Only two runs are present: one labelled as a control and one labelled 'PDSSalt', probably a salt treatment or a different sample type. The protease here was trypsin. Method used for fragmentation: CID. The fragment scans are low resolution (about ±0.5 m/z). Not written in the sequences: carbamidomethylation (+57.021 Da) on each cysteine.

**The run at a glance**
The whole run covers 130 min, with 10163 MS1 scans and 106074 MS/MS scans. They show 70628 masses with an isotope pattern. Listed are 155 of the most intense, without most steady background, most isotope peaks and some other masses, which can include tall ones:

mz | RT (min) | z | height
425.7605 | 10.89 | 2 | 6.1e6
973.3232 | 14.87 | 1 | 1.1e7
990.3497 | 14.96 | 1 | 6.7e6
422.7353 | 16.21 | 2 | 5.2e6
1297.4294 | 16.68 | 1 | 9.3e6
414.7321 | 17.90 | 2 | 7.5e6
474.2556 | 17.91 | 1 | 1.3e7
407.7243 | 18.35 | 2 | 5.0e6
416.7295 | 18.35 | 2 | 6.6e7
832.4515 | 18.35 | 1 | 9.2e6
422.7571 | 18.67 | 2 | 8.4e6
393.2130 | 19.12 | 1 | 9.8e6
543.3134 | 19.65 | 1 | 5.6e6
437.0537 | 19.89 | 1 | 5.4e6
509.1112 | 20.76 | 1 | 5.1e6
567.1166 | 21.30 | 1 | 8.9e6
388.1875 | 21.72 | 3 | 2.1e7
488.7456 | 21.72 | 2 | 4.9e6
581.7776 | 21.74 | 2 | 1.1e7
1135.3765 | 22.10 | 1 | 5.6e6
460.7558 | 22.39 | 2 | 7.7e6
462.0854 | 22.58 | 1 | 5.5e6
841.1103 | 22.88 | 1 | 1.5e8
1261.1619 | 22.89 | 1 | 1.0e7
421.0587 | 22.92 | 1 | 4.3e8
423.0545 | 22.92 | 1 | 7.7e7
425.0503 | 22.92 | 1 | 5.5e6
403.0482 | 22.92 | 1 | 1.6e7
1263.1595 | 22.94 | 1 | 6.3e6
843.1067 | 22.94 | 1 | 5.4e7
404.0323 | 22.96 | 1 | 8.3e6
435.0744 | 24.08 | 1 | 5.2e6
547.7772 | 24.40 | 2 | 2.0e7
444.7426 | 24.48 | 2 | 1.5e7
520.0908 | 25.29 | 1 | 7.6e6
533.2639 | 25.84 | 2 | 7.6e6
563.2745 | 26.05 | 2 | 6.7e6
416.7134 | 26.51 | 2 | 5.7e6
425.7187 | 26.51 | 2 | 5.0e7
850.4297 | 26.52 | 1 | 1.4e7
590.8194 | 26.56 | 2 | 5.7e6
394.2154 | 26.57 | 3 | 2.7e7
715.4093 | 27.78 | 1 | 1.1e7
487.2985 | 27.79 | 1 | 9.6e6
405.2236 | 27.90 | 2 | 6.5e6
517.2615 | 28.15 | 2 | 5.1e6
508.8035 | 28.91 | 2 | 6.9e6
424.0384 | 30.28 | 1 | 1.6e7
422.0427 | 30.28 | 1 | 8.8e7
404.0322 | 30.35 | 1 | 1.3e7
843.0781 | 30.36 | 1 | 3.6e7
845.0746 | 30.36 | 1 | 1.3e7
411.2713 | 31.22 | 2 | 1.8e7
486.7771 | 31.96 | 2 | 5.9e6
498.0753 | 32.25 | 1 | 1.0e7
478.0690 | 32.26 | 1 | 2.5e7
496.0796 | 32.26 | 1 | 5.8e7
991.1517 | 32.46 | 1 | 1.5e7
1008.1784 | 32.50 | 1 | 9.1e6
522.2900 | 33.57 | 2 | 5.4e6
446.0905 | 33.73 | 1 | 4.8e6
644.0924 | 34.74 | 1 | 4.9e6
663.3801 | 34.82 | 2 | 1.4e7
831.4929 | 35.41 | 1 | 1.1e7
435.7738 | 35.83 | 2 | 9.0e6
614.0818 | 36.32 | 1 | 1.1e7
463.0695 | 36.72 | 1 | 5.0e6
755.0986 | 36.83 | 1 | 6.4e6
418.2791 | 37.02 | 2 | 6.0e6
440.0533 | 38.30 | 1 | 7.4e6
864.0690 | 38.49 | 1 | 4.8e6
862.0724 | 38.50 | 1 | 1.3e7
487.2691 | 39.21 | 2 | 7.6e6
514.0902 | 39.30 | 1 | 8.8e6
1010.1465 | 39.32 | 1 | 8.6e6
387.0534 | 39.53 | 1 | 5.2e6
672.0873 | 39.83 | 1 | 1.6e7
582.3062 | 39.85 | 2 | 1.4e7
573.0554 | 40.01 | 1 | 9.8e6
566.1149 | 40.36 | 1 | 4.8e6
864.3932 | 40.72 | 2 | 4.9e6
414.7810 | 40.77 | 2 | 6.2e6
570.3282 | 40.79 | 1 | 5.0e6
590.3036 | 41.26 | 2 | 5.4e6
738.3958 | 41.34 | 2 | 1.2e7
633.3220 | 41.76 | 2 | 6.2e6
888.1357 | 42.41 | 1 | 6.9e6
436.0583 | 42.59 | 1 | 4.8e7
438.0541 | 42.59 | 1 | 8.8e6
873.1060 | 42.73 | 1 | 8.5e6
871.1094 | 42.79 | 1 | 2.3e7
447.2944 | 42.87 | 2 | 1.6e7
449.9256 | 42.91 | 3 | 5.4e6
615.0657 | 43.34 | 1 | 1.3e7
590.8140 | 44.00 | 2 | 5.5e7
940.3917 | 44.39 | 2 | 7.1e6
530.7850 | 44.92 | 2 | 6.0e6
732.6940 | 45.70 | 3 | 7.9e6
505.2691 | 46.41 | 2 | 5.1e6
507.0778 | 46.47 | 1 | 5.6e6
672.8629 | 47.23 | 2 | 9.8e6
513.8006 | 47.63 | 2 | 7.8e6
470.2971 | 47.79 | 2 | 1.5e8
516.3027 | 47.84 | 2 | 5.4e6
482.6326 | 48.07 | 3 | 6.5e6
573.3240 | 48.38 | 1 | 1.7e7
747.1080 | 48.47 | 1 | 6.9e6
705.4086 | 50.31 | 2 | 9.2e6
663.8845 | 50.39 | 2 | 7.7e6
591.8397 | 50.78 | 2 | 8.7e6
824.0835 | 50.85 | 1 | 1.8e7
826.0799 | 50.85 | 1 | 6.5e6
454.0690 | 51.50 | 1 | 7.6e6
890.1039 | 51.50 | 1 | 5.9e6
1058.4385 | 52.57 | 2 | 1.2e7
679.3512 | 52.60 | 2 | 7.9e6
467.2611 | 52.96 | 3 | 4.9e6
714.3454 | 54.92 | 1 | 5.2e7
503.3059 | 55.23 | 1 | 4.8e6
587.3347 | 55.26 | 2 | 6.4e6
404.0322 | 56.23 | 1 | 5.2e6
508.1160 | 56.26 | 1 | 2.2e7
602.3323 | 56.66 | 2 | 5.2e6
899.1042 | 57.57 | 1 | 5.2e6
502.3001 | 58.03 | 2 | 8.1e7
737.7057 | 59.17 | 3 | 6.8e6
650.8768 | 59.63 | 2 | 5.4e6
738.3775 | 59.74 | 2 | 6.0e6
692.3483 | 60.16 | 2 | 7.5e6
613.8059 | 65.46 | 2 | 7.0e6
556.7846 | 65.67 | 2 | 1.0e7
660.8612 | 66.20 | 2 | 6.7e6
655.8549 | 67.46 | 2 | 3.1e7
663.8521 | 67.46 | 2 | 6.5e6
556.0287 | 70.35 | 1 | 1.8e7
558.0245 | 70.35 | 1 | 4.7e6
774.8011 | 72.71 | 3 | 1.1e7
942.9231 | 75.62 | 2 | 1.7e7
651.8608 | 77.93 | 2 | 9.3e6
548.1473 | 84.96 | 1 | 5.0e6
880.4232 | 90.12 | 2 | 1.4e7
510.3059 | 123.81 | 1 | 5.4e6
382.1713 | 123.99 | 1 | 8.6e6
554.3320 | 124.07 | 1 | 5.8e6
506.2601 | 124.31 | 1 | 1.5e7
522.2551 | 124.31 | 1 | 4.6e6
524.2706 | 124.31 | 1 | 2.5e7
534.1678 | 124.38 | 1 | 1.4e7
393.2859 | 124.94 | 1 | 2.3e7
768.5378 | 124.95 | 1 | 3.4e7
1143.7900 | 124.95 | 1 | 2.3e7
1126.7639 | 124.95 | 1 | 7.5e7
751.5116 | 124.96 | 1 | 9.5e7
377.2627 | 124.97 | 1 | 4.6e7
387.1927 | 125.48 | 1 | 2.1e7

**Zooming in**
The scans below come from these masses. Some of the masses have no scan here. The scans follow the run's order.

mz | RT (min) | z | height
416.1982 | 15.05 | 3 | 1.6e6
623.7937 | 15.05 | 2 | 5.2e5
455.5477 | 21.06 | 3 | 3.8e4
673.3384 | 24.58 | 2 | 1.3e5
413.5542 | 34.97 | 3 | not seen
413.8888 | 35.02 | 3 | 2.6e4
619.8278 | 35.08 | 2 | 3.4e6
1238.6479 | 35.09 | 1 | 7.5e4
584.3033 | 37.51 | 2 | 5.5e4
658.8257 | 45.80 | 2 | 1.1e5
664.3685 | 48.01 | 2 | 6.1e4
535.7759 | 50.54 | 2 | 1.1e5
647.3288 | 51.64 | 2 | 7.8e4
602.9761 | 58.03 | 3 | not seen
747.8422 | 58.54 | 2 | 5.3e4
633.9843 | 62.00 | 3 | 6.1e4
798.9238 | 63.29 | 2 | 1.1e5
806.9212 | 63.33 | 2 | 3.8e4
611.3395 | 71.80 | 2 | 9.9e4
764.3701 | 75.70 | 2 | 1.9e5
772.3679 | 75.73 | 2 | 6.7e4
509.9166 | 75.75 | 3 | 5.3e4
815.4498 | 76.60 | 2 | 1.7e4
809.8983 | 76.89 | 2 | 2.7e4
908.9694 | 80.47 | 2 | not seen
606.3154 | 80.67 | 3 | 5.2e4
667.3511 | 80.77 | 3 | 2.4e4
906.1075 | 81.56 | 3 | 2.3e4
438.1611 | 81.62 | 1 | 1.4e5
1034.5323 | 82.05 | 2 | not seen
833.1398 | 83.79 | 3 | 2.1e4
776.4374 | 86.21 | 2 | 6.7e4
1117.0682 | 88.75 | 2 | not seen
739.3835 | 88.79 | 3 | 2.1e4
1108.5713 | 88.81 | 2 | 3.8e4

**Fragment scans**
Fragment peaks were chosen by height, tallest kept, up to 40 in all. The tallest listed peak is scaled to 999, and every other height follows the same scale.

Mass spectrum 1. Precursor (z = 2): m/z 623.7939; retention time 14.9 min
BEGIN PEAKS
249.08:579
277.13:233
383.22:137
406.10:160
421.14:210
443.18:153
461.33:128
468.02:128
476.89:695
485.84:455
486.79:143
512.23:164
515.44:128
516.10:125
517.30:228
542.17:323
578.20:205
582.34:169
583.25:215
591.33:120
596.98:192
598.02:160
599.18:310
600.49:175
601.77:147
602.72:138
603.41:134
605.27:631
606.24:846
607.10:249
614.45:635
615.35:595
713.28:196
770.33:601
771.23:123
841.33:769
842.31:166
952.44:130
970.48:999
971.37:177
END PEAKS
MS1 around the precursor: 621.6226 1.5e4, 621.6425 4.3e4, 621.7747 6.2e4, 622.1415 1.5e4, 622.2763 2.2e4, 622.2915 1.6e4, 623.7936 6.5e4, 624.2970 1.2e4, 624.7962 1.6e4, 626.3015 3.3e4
Peptide call: YIEAGNSEHAR (99%)
Fragment ions:
  970.48 y9
  841.33 y8
  614.45 precursor-H2O++
  770.33 y7
  249.08 a2
  485.84 y9++
  542.17 y10++
  599.18 y5
  277.13 b2
  421.14 y8++
  713.28 y6
  971.37 y9 iso1
  842.31 y8 iso1
  512.23 y4
  406.10 b3
  383.22 y3
  952.44 y9-H2O
  771.23 y7 iso1

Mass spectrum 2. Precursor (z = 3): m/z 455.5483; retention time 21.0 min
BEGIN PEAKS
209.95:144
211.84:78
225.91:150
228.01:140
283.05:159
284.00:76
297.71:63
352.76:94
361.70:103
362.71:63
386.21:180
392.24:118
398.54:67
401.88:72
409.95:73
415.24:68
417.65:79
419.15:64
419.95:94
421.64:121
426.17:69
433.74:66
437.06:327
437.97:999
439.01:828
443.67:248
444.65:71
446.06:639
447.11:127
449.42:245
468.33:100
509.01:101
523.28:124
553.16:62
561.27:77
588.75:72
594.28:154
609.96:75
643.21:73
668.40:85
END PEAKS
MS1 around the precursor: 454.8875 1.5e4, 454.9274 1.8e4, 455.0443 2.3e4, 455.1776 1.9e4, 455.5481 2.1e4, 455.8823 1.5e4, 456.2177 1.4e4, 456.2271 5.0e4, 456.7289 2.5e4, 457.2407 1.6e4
Peptide call: KAQDAEQAMMNK (99%)
Fragment ions:
  386.21 b7++
  594.28 y5
  523.28 y4
  421.64 b8++
  392.24 y3
  361.70 y6++
  643.21 b6
  297.71 y5++

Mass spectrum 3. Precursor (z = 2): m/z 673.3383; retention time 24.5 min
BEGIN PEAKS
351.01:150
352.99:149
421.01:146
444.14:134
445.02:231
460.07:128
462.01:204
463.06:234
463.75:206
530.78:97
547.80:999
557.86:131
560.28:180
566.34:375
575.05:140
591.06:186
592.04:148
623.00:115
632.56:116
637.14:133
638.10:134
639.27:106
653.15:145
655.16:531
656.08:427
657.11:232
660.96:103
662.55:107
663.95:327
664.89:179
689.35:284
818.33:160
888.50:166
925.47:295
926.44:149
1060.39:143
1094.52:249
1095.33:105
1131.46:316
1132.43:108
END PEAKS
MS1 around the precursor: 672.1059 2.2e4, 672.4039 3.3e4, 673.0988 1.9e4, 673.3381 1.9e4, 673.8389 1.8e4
Peptide call: TIANQEEQASVR (99%)
Fragment ions:
  566.34 y10++
  663.95 precursor-H2O++
  1131.46 y10
  689.35 y6
  560.28 y5
  818.33 y7
  1060.39 y9
  623.00 y11++
  1132.43 y10 iso1
  530.78 y9++

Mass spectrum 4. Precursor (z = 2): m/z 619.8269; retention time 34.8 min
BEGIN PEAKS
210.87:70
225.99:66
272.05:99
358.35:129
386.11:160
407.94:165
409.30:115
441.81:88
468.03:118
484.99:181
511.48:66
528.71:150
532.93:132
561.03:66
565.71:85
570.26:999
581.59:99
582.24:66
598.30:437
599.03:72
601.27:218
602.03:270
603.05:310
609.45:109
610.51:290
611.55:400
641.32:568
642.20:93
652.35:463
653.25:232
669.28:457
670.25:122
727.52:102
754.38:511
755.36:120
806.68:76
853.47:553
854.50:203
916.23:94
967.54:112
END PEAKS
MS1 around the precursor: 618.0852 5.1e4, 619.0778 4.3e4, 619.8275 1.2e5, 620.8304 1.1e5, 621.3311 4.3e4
Peptide call: DGNVVLAPSNPR (99%)
Fragment ions:
  570.26 y5
  641.32 y6
  853.47 y8
  754.38 y7
  669.28 b7
  598.30 b6
  854.50 y8 iso1
  386.11 b4 or y3
  670.25 b7 iso1
  755.36 y7 iso1
  468.03 b5-NH3 or y9-H2O++
  967.54 b10
  272.05 y2
  642.20 y6 iso1

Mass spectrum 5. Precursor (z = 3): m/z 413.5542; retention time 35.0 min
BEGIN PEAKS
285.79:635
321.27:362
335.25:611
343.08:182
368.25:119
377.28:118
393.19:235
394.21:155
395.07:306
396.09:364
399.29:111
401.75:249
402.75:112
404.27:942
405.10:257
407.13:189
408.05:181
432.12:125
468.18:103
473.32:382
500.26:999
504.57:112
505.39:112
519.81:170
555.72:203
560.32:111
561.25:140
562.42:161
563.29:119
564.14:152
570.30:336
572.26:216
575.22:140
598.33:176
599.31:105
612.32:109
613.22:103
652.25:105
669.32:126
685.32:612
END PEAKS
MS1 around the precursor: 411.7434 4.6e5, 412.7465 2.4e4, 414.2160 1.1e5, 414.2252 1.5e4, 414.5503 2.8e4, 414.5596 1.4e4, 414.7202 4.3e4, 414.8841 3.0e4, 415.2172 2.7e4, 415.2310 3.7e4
Same neutral mass as scan 4, in a different charge state and at about the same time. Shared peaks include scan 4's b6, b7 and y5.
Peptide call: DGNVVLAPSNPR (90%)
Fragment ions:
  285.79 y5++
  335.25 b7++
  473.32 y4
  321.27 y6++
  570.30 y5
  598.33 b6
  562.42 y11++
  669.32 b7
  368.25 y3-H2O or b4-H2O

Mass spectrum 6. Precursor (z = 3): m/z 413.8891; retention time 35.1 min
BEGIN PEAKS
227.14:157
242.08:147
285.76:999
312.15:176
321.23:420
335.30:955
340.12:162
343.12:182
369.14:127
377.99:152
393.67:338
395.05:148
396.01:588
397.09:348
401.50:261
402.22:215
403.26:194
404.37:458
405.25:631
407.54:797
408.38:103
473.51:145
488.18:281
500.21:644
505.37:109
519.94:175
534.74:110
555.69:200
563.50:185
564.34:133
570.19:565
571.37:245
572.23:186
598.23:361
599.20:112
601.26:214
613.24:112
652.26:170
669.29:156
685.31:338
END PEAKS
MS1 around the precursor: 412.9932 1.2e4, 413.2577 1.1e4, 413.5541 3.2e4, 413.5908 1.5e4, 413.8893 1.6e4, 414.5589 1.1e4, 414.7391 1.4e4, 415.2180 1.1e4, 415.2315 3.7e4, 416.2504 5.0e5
Peptide call: DGNVVLAPSNPR with an M+1 precursor (55%)
Fragment ions:
  285.76 y5++
  335.30 b7++
  407.54 precursor-H2O+++
  570.19 y5
  321.23 y6++
  598.23 b6
  571.37 y5 iso1
  669.29 b7
  377.99 y7++
  599.20 b6 iso1

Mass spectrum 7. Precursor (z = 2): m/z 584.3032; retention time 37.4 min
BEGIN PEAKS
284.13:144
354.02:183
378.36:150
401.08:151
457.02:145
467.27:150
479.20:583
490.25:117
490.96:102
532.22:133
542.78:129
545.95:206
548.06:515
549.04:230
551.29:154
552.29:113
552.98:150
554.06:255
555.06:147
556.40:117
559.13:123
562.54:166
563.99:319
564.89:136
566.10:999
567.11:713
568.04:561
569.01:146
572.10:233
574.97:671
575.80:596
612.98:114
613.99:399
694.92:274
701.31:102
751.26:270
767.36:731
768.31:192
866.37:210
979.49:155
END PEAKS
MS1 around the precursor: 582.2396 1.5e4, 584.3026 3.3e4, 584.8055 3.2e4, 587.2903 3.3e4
Peptide call: STLVSNVYER (98%)
Fragment ions:
  566.10 y4
  767.36 y6
  574.97 precursor-H2O++
  866.37 y7
  768.31 y6 iso1
  979.49 y8
  401.08 b4
  467.27 y3
  284.13 b3-H2O
  490.25 y8++
  701.31 b7

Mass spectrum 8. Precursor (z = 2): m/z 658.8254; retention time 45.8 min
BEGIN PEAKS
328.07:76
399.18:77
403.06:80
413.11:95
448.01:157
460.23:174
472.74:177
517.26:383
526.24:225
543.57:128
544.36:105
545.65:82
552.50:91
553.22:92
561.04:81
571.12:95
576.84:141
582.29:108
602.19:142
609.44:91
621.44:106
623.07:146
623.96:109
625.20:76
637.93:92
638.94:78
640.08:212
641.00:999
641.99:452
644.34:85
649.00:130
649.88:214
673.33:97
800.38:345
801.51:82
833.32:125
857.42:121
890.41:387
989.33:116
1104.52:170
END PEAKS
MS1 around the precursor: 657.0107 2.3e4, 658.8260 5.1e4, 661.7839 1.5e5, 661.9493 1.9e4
Peptide call: VLDVGCGVGGPMR (99%)
Fragment ions:
  890.41 y9
  517.26 y5
  800.38 b8
  649.88 precursor-H2O++
  460.23 y4
  1104.52 y11
  833.32 y8
  857.42 b9
  989.33 y10
  673.33 y7
  609.44 y12++
  644.34 b6
  801.51 b8 iso1
  403.06 y3
  399.18 a4
  328.07 b3

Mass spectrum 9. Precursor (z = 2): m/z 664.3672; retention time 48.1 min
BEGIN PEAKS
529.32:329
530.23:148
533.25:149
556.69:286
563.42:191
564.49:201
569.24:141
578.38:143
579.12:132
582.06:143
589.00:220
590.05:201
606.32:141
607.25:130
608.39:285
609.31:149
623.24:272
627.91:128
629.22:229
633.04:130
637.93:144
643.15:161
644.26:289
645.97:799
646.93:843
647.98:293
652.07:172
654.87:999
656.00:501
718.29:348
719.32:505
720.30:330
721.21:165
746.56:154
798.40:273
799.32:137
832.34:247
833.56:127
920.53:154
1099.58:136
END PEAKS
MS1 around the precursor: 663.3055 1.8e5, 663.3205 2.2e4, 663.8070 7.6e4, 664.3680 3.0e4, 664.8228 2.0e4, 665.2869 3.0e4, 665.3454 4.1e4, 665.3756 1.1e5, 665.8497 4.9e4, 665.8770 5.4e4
Peptide call: no reliable match

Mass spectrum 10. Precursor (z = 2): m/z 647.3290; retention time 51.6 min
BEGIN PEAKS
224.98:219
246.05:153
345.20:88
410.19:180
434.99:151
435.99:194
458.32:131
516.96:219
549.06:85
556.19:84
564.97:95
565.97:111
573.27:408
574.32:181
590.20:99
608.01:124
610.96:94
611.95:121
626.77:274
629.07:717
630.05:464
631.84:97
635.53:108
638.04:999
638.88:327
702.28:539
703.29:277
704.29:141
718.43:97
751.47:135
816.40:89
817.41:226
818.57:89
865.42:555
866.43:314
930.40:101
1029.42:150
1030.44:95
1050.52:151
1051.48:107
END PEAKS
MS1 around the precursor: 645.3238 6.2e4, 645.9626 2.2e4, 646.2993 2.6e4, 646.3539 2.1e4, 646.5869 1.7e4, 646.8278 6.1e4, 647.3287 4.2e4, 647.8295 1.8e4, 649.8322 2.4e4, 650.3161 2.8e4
Peptide call: ELGQYEDLVAR with an M+1 precursor (99%)
Fragment ions:
  638.04 precursor-H2O++
  865.42 y7
  702.28 y6
  573.27 y5
  866.43 y7 iso1
  574.32 y5 iso1
  410.19 b4-H2O
  246.05 y2
  1050.52 y9
  1029.42 b9-H2O
  458.32 y4
  1051.48 y9 iso1
  930.40 b8-H2O
  345.20 y3

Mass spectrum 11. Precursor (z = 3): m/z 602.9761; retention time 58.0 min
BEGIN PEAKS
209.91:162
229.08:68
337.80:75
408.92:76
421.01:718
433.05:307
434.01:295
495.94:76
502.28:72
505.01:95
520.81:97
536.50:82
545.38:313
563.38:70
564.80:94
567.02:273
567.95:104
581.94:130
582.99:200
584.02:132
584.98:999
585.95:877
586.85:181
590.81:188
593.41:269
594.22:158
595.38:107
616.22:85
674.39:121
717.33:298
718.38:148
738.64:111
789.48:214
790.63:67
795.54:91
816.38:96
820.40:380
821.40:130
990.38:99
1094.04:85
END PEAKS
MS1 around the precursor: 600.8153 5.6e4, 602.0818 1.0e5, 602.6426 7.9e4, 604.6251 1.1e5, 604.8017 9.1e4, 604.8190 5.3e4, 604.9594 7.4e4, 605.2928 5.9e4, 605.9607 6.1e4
Peptide call: DLGGTSTTQEVTDAVIAK with an M+1 precursor (60%)
Fragment ions:
  545.38 b11++
  717.33 y7
  789.48 y16++
  718.38 y7 iso1
  738.64 b15++
  990.38 b10
  816.38 y8
  616.22 y6
  536.50 b11-H2O++
  495.94 b10++
  408.92 y8++
  229.08 b2

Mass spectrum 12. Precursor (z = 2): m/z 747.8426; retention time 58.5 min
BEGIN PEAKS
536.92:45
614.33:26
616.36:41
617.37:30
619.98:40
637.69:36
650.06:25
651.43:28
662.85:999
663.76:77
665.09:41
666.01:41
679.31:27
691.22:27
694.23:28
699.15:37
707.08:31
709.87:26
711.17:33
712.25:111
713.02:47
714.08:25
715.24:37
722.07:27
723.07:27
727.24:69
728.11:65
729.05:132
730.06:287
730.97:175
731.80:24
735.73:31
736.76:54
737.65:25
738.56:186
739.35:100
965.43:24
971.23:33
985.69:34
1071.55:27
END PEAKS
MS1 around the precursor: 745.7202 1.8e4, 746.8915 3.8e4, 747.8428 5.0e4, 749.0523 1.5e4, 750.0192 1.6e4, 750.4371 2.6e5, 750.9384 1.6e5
Peptide call: GLPFDCEDVDISK (90%)
Fragment ions:
  662.85 y11++
  738.56 precursor-H2O++
  965.43 y8

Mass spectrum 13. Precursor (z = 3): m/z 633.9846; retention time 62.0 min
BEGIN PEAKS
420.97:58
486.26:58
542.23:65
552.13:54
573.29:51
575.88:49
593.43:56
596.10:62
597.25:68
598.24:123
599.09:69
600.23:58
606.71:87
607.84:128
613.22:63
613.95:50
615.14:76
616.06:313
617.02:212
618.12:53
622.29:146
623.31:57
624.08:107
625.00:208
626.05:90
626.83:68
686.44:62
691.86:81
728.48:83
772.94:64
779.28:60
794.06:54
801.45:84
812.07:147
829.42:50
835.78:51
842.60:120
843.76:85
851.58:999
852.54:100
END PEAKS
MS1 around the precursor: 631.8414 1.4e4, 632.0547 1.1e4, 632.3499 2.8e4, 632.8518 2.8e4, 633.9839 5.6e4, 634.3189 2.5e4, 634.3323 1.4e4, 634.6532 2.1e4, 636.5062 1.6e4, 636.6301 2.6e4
Peptide call: VVDMYKEAYDSIEIPK (99%)
Fragment ions:
  851.58 y14++
  607.84 b10++ or b5
  801.45 y7
  728.48 y12++

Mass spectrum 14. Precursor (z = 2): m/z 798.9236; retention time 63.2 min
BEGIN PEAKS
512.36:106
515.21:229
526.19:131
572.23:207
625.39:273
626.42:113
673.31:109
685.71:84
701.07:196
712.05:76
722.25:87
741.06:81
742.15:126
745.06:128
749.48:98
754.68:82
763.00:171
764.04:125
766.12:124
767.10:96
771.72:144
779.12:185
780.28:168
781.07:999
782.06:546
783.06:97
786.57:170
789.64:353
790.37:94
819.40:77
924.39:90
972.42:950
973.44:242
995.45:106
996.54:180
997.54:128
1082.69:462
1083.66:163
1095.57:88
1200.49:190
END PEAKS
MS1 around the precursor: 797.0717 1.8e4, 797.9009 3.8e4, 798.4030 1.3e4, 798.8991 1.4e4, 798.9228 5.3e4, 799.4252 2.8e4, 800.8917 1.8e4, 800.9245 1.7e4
Peptide call: LLAVDIPMATGPDQR (99%)
Fragment ions:
  972.42 y9
  1082.69 b11
  789.64 precursor-H2O++
  625.39 b6
  973.44 y9 iso1
  515.21 y4
  572.23 y5
  1200.49 y11
  1083.66 b11 iso1
  626.42 b6 iso1
  673.31 y6
  512.36 b5
  924.39 b9
  712.05 b14++

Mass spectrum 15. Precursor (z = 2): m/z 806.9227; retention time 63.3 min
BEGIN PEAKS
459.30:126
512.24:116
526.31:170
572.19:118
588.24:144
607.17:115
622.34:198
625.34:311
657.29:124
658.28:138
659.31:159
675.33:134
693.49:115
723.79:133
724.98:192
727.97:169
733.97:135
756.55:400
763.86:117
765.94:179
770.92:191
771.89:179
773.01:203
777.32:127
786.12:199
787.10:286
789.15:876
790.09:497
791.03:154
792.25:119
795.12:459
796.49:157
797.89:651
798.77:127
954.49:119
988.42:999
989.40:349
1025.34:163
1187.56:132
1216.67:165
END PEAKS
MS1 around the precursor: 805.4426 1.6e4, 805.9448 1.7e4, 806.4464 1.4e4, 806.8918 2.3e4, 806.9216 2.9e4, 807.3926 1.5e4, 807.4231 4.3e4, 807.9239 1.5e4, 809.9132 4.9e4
Relative to scan 14, this peptide measures about 16.00 Da heavier. Recurring here: that scan's b5, b6 and y5. Shifted by that mass: that scan's y9 to 988.42, y11 to 1216.67.
Peptide call: LLAVDIPM[Oxidation]ATGPDQR (90%)
Fragment ions:
  988.42 y9
  797.89 precursor-H2O++
  989.40 y9 iso1
  625.34 b6
  1216.67 y11
  658.28 y12++
  572.19 y5
  512.24 b5

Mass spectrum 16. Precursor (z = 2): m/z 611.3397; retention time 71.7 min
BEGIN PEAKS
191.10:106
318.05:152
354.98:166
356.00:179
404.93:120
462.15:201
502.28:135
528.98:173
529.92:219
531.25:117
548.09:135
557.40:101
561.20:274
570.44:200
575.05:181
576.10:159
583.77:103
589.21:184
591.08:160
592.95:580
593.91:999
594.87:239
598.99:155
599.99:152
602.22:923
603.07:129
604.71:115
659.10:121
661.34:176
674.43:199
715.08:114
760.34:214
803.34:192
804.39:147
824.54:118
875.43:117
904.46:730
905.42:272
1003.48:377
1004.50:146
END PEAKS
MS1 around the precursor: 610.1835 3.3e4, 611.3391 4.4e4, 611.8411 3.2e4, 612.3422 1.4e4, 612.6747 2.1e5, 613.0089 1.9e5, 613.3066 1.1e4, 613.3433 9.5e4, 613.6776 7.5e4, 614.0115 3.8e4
Peptide call: AFVTELVDSLK (99%)
Fragment ions:
  602.22 precursor-H2O++
  904.46 y8
  1003.48 y9
  561.20 y5
  905.42 y8 iso1
  760.34 b7
  462.15 y4
  674.43 y6
  803.34 y7
  661.34 b6
  318.05 b3
  1004.50 y9 iso1
  548.09 b5
  502.28 y9++
  875.43 b8
  191.10 a2

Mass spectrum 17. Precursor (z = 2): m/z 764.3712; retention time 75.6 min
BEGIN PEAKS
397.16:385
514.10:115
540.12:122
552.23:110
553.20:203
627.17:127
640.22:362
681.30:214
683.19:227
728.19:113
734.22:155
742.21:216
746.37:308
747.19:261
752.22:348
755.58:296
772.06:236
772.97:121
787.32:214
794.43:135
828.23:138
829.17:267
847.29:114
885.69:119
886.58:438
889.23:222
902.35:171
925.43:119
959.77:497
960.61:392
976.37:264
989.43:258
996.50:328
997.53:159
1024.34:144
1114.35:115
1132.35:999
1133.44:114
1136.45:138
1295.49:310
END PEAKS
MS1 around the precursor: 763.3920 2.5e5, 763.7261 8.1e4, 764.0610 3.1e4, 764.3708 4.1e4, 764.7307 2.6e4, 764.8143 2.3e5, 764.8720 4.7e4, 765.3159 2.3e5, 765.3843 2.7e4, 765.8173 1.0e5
Peptide call: SDETVAMIETYLR (90%)
Fragment ions:
  996.50 y8
  755.58 precursor-H2O++
  976.37 b9
  681.30 y5
  997.53 y8 iso1
  734.22 b7
  794.43 y6
  925.43 y7
  514.10 b5-H2O
  847.29 b8
  552.23 y4

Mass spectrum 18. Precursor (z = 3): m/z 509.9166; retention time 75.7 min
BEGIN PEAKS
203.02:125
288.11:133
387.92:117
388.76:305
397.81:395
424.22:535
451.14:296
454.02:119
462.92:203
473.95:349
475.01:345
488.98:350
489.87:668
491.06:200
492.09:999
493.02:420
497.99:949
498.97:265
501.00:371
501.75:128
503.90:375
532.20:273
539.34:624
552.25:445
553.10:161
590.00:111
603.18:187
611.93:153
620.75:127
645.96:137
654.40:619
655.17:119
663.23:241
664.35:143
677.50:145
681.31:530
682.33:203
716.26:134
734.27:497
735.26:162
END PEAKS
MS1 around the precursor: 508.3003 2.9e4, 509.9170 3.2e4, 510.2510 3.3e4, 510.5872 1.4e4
Same neutral mass as scan 17, at another charge and at about the same time. Recurring here: that scan's b7, y4 and y5.
Peptide call: SDETVAMIETYLR (99%)
Fragment ions:
  539.34 b10++
  424.22 b8++
  681.31 y5
  734.27 b7
  552.25 y4
  397.81 y6++
  503.90 precursor-H2O+++
  488.98 b9++
  451.14 y3
  532.20 b5
  663.23 y11++ or y5-H2O
  682.33 y5 iso1
  603.18 b6
  735.26 b7 iso1
  553.10 y4 iso1
  611.93 b11-H2O++
  677.50 b12++
  716.26 b7-H2O
  288.11 y2
  620.75 b11++
  203.02 b2

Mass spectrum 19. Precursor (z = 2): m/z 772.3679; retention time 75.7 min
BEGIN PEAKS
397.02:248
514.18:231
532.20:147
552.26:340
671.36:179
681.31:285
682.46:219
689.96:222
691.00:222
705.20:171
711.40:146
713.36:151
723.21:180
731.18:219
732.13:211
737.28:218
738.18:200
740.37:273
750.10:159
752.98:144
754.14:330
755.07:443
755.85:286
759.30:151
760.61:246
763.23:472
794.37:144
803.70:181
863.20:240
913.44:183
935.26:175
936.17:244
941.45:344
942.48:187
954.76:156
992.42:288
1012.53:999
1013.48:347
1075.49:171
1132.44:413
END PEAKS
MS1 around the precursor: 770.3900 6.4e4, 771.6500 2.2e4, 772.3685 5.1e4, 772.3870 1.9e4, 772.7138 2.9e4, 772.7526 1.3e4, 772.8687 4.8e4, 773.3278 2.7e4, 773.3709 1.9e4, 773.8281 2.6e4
Compared with scan 18, the neutral mass is about 15.99 Da heavier. The peaks in common include scan 18's b5, y4 and y5.
Peptide call: SDETVAM[Oxidation]IETYLR (99%)
Fragment ions:
  1012.53 y8
  763.23 precursor-H2O++
  1013.48 y8 iso1
  941.45 y7
  552.26 y4
  992.42 b9
  681.31 y5
  514.18 b5-H2O
  942.48 y7 iso1
  671.36 y11++
  1075.49 b10-H2O
  532.20 b5
  794.37 y6

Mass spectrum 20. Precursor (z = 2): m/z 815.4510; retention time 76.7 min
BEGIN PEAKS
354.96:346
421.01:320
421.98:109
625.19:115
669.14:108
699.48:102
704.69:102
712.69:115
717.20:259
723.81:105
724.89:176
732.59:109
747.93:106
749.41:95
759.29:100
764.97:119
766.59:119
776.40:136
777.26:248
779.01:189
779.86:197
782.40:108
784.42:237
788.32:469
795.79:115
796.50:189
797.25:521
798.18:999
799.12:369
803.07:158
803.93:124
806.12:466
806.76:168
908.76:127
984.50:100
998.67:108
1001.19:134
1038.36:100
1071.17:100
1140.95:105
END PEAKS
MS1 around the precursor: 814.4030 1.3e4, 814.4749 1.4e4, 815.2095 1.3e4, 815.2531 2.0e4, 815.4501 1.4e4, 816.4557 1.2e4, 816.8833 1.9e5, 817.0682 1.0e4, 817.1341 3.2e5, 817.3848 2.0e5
Peptide call: no peptide assigned

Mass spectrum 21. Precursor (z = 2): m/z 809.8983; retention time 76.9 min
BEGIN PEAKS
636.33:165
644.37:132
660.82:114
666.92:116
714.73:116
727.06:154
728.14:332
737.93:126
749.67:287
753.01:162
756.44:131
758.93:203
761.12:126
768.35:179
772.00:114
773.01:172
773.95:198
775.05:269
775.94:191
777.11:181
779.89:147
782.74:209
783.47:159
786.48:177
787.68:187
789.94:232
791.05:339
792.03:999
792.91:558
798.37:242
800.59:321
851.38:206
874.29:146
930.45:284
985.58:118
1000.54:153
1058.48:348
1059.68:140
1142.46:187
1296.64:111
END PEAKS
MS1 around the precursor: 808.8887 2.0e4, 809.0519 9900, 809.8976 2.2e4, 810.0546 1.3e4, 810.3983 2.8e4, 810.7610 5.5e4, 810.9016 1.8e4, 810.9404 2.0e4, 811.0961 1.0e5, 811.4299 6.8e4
Peptide call: FAVDQGAFFDQFVK (80%)
Fragment ions:
  1058.48 y9
  800.59 precursor-H2O++
  930.45 y7
  636.33 y5
  783.47 y6

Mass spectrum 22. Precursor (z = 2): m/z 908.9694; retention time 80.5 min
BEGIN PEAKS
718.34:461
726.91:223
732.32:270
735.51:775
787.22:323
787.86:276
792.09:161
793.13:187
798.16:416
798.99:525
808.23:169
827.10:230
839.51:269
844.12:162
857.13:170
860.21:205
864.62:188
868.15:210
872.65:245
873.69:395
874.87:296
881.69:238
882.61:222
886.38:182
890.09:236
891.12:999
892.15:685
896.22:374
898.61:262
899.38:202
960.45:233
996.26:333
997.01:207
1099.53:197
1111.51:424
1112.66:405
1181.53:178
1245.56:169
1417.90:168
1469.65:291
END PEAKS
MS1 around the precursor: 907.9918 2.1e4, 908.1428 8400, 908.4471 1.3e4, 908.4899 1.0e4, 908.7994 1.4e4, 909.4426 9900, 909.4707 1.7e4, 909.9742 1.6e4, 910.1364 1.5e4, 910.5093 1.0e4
Peptide call: AYLPVAELLEGEEIDR (90%)
Fragment ions:
  735.51 y13++
  718.34 y6
  873.69 y15++
  1469.65 y13
  839.51 b8-H2O
  960.45 y8
  1099.53 b10
  792.09 y14++

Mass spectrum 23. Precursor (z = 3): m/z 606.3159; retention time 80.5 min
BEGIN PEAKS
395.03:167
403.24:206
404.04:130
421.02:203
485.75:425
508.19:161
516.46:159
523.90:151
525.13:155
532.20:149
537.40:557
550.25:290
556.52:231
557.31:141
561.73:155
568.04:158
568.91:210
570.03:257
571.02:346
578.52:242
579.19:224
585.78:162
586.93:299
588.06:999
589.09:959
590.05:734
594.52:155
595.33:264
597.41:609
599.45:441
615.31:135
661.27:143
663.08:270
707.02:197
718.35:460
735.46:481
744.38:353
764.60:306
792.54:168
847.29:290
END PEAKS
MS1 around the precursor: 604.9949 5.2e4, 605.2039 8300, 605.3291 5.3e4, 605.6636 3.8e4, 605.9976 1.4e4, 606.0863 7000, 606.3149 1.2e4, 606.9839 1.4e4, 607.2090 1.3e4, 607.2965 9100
Peptide call: AYLPVAELLEGEEIDR (99%)
Fragment ions:
  537.40 y9++
  735.46 y13++
  718.35 y6
  485.75 b9++
  744.38 b7
  764.60 b14++
  847.29 y7
  550.25 b10++
  570.03 b11-H2O++
  403.24 y3
  532.20 y4
  661.27 y5
  615.31 b6

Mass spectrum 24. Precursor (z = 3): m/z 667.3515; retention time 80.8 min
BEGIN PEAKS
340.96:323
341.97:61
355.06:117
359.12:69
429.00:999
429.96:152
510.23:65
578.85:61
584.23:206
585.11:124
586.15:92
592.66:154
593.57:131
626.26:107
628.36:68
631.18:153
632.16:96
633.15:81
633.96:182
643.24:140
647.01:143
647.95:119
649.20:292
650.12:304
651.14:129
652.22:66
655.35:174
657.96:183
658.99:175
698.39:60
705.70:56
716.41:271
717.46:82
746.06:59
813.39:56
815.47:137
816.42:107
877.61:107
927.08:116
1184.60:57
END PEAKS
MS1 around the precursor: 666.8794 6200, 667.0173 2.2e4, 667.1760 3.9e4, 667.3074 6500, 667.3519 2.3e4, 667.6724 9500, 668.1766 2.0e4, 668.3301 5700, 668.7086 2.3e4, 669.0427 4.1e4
Peptide call: ELTHLDVDNFVEEVLVK with an M+1 precursor (90%)
Fragment ions:
  716.41 y6
  584.23 b10-NH3++ or b10-H2O++
  592.66 b10++
  815.47 y7
  355.06 b6++
  927.08 b16++
  877.61 b15++
  717.46 y6 iso1
  359.12 y3
  510.23 b9-H2O++
  1184.60 b10

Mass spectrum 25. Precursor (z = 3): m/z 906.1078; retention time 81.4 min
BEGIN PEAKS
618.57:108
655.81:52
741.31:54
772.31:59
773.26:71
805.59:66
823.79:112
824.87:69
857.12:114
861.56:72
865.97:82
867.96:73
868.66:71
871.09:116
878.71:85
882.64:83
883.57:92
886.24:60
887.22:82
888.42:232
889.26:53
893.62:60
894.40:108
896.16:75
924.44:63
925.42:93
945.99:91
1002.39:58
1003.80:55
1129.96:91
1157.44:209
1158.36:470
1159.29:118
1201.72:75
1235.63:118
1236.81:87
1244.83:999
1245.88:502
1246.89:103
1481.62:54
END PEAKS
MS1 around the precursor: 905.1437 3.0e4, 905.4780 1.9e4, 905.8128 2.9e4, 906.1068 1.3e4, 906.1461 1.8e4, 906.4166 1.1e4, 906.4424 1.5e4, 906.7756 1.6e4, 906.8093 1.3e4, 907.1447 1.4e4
Peptide call: LMEGDHVGPFNLGNPGEFTMLELAK (60%)
Fragment ions:
  1235.63 y11
  618.57 y11++
  868.66 y24+++
  805.59 y7
  741.31 b14++
  1481.62 b14
  655.81 b12++

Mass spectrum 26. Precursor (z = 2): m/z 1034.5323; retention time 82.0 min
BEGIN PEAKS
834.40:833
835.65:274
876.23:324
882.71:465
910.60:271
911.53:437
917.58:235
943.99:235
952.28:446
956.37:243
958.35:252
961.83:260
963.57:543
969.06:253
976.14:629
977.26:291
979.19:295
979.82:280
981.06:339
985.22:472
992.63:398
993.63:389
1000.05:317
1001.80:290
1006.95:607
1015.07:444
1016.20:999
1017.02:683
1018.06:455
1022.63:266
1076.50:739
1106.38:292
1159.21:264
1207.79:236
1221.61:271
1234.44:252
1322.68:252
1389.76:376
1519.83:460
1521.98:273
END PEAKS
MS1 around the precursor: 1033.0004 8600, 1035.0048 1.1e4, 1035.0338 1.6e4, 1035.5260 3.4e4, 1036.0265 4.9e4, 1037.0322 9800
Peptide call: GQYSLQDTVLELEFQGIK (60%)
Fragment ions:
  834.40 y7
  1076.50 y9
  963.57 y8
  1519.83 y13
  992.63 b9
  1234.44 b11

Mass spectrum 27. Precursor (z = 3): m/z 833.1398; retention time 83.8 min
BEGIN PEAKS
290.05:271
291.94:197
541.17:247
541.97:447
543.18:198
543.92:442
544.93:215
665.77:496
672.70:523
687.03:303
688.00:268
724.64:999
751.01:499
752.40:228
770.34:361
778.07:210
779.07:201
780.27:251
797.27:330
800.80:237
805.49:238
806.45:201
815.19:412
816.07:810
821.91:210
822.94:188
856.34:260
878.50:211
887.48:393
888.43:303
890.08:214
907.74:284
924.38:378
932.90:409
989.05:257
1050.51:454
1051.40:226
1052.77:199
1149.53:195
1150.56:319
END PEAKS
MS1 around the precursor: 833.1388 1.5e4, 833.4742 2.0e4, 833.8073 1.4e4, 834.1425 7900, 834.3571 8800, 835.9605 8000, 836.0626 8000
Peptide call: IALQAAAEGVPITIVYPGVIYGPGK (60%)
Fragment ions:
  724.64 b15++
  665.77 b14-H2O++
  1050.51 y10
  932.90 b19++
  887.48 y9
  924.38 b10
  989.05 b20++
  1051.40 y10 iso1
  1149.53 y11

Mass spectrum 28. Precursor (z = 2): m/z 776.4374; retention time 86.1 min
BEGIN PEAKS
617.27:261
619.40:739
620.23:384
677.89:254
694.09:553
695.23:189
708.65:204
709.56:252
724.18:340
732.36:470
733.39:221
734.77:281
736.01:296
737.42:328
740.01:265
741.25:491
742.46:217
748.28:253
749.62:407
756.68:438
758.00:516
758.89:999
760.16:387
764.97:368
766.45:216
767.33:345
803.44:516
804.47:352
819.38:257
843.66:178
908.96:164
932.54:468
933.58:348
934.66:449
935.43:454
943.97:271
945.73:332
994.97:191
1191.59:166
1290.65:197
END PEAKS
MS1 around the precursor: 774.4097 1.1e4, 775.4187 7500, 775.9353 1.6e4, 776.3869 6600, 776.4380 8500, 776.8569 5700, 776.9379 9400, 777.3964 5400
Peptide call: LFGADLMAIPVLYK with an M+1 precursor (90%)
Fragment ions:
  619.40 y5
  803.44 y7
  732.36 y6
  932.54 b9
  934.66 y8
  620.23 y5 iso1
  933.58 b9 iso1
  767.33 precursor-H2O++
  617.27 b6
  819.38 b8
  748.28 b7
  733.39 y6 iso1
  1290.65 y12

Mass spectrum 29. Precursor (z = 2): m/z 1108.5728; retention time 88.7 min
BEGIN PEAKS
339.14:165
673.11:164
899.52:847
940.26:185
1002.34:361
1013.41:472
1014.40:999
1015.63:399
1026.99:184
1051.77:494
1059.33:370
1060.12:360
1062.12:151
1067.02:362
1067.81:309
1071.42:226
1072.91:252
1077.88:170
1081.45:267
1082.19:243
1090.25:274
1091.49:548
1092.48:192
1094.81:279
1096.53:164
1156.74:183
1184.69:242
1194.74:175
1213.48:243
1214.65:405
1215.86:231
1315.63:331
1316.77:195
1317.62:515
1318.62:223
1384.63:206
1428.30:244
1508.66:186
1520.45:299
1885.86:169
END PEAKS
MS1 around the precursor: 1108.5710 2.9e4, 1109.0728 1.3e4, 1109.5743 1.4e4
Peptide call: LDELGEMITSLDPGDSIVIAK (90%)
Fragment ions:
  1014.40 y10
  899.52 y9
  1317.62 b12
  1051.77 y20++
  1214.65 y12
  1002.34 b9
  1315.63 y13
  1184.69 b11-H2O
  1071.42 b10-H2O
  1318.62 b12 iso1
  1316.77 y13 iso1
  1885.86 b18

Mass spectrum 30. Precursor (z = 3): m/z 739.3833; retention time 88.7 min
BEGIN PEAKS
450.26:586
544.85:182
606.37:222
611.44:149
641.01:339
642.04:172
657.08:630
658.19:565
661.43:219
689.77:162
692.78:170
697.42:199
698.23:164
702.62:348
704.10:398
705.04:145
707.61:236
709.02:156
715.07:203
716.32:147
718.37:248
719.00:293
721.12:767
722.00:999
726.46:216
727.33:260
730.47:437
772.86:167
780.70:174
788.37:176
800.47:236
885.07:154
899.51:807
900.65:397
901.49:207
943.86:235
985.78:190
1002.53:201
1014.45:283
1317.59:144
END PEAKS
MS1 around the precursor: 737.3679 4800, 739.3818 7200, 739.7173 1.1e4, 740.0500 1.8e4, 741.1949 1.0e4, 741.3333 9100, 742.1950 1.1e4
The same neutral mass as scan 29, in a different charge state and at about the same time. Recurring here: that scan's b9, b12, y9 and y10.
Peptide call: LDELGEMITSLDPGDSIVIAK (90%)
Fragment ions:
  899.51 y9
  657.08 b6
  450.26 y9++
  900.65 y9 iso1
  1014.45 y10
  727.33 b14-H2O++ or y7-H2O
  943.86 b18++
  715.07 y14++
  1002.53 b9
  788.37 b7
  780.70 y15++
  885.07 b17-H2O++
  1317.59 b12

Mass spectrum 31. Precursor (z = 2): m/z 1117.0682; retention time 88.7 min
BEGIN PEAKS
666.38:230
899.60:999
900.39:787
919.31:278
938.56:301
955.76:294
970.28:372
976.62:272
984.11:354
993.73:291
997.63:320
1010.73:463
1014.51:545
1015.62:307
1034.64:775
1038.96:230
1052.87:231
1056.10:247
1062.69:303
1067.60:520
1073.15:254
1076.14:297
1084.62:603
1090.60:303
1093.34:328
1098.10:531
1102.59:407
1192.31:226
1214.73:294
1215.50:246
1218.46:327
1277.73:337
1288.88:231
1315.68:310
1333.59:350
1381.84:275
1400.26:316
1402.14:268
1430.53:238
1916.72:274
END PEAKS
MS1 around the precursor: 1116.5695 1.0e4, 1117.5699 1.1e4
Peptide call: LDELGEM[Oxidation]ITSLDPGDSIVIAK with an M+1 precursor (85%)
Fragment ions:
  899.60 y9
  1014.51 y10
  1333.59 b12
  1218.46 b11
  1315.68 y13
  1015.62 y10 iso1
  1214.73 y12
  993.73 y19-H2O++
  1430.53 b13

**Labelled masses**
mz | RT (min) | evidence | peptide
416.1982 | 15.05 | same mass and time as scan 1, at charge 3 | YIEAGNSEHAR
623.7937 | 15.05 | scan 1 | YIEAGNSEHAR
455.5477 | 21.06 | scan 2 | KAQDAEQAMMNK
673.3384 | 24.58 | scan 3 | TIANQEEQASVR
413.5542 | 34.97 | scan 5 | DGNVVLAPSNPR
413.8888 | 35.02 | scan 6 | DGNVVLAPSNPR with an M+1 precursor (uncertain)
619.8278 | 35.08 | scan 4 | DGNVVLAPSNPR
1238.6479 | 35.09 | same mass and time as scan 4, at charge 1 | DGNVVLAPSNPR
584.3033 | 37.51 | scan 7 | STLVSNVYER
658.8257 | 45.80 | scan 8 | VLDVGCGVGGPMR
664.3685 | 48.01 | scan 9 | unassigned
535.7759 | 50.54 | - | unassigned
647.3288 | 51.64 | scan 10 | ELGQYEDLVAR with an M+1 precursor
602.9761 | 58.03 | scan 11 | DLGGTSTTQEVTDAVIAK with an M+1 precursor (uncertain)
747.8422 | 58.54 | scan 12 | GLPFDCEDVDISK
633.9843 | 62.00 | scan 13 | VVDMYKEAYDSIEIPK
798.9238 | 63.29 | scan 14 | LLAVDIPMATGPDQR
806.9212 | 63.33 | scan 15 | LLAVDIPM[Oxidation]ATGPDQR
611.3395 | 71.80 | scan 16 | AFVTELVDSLK
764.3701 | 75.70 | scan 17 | SDETVAMIETYLR
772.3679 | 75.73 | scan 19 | SDETVAM[Oxidation]IETYLR
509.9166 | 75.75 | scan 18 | SDETVAMIETYLR
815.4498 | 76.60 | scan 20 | unassigned
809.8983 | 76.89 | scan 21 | FAVDQGAFFDQFVK (uncertain)
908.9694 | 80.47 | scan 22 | AYLPVAELLEGEEIDR
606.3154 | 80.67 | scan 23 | AYLPVAELLEGEEIDR
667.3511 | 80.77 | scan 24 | ELTHLDVDNFVEEVLVK with an M+1 precursor
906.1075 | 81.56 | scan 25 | LMEGDHVGPFNLGNPGEFTMLELAK (uncertain)
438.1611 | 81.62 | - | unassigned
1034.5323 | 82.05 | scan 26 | GQYSLQDTVLELEFQGIK (uncertain)
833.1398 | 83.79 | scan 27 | IALQAAAEGVPITIVYPGVIYGPGK (uncertain)
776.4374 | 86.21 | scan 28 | LFGADLMAIPVLYK with an M+1 precursor
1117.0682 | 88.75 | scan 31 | LDELGEM[Oxidation]ITSLDPGDSIVIAK with an M+1 precursor
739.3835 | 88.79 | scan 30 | LDELGEMITSLDPGDSIVIAK
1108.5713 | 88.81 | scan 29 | LDELGEMITSLDPGDSIVIAK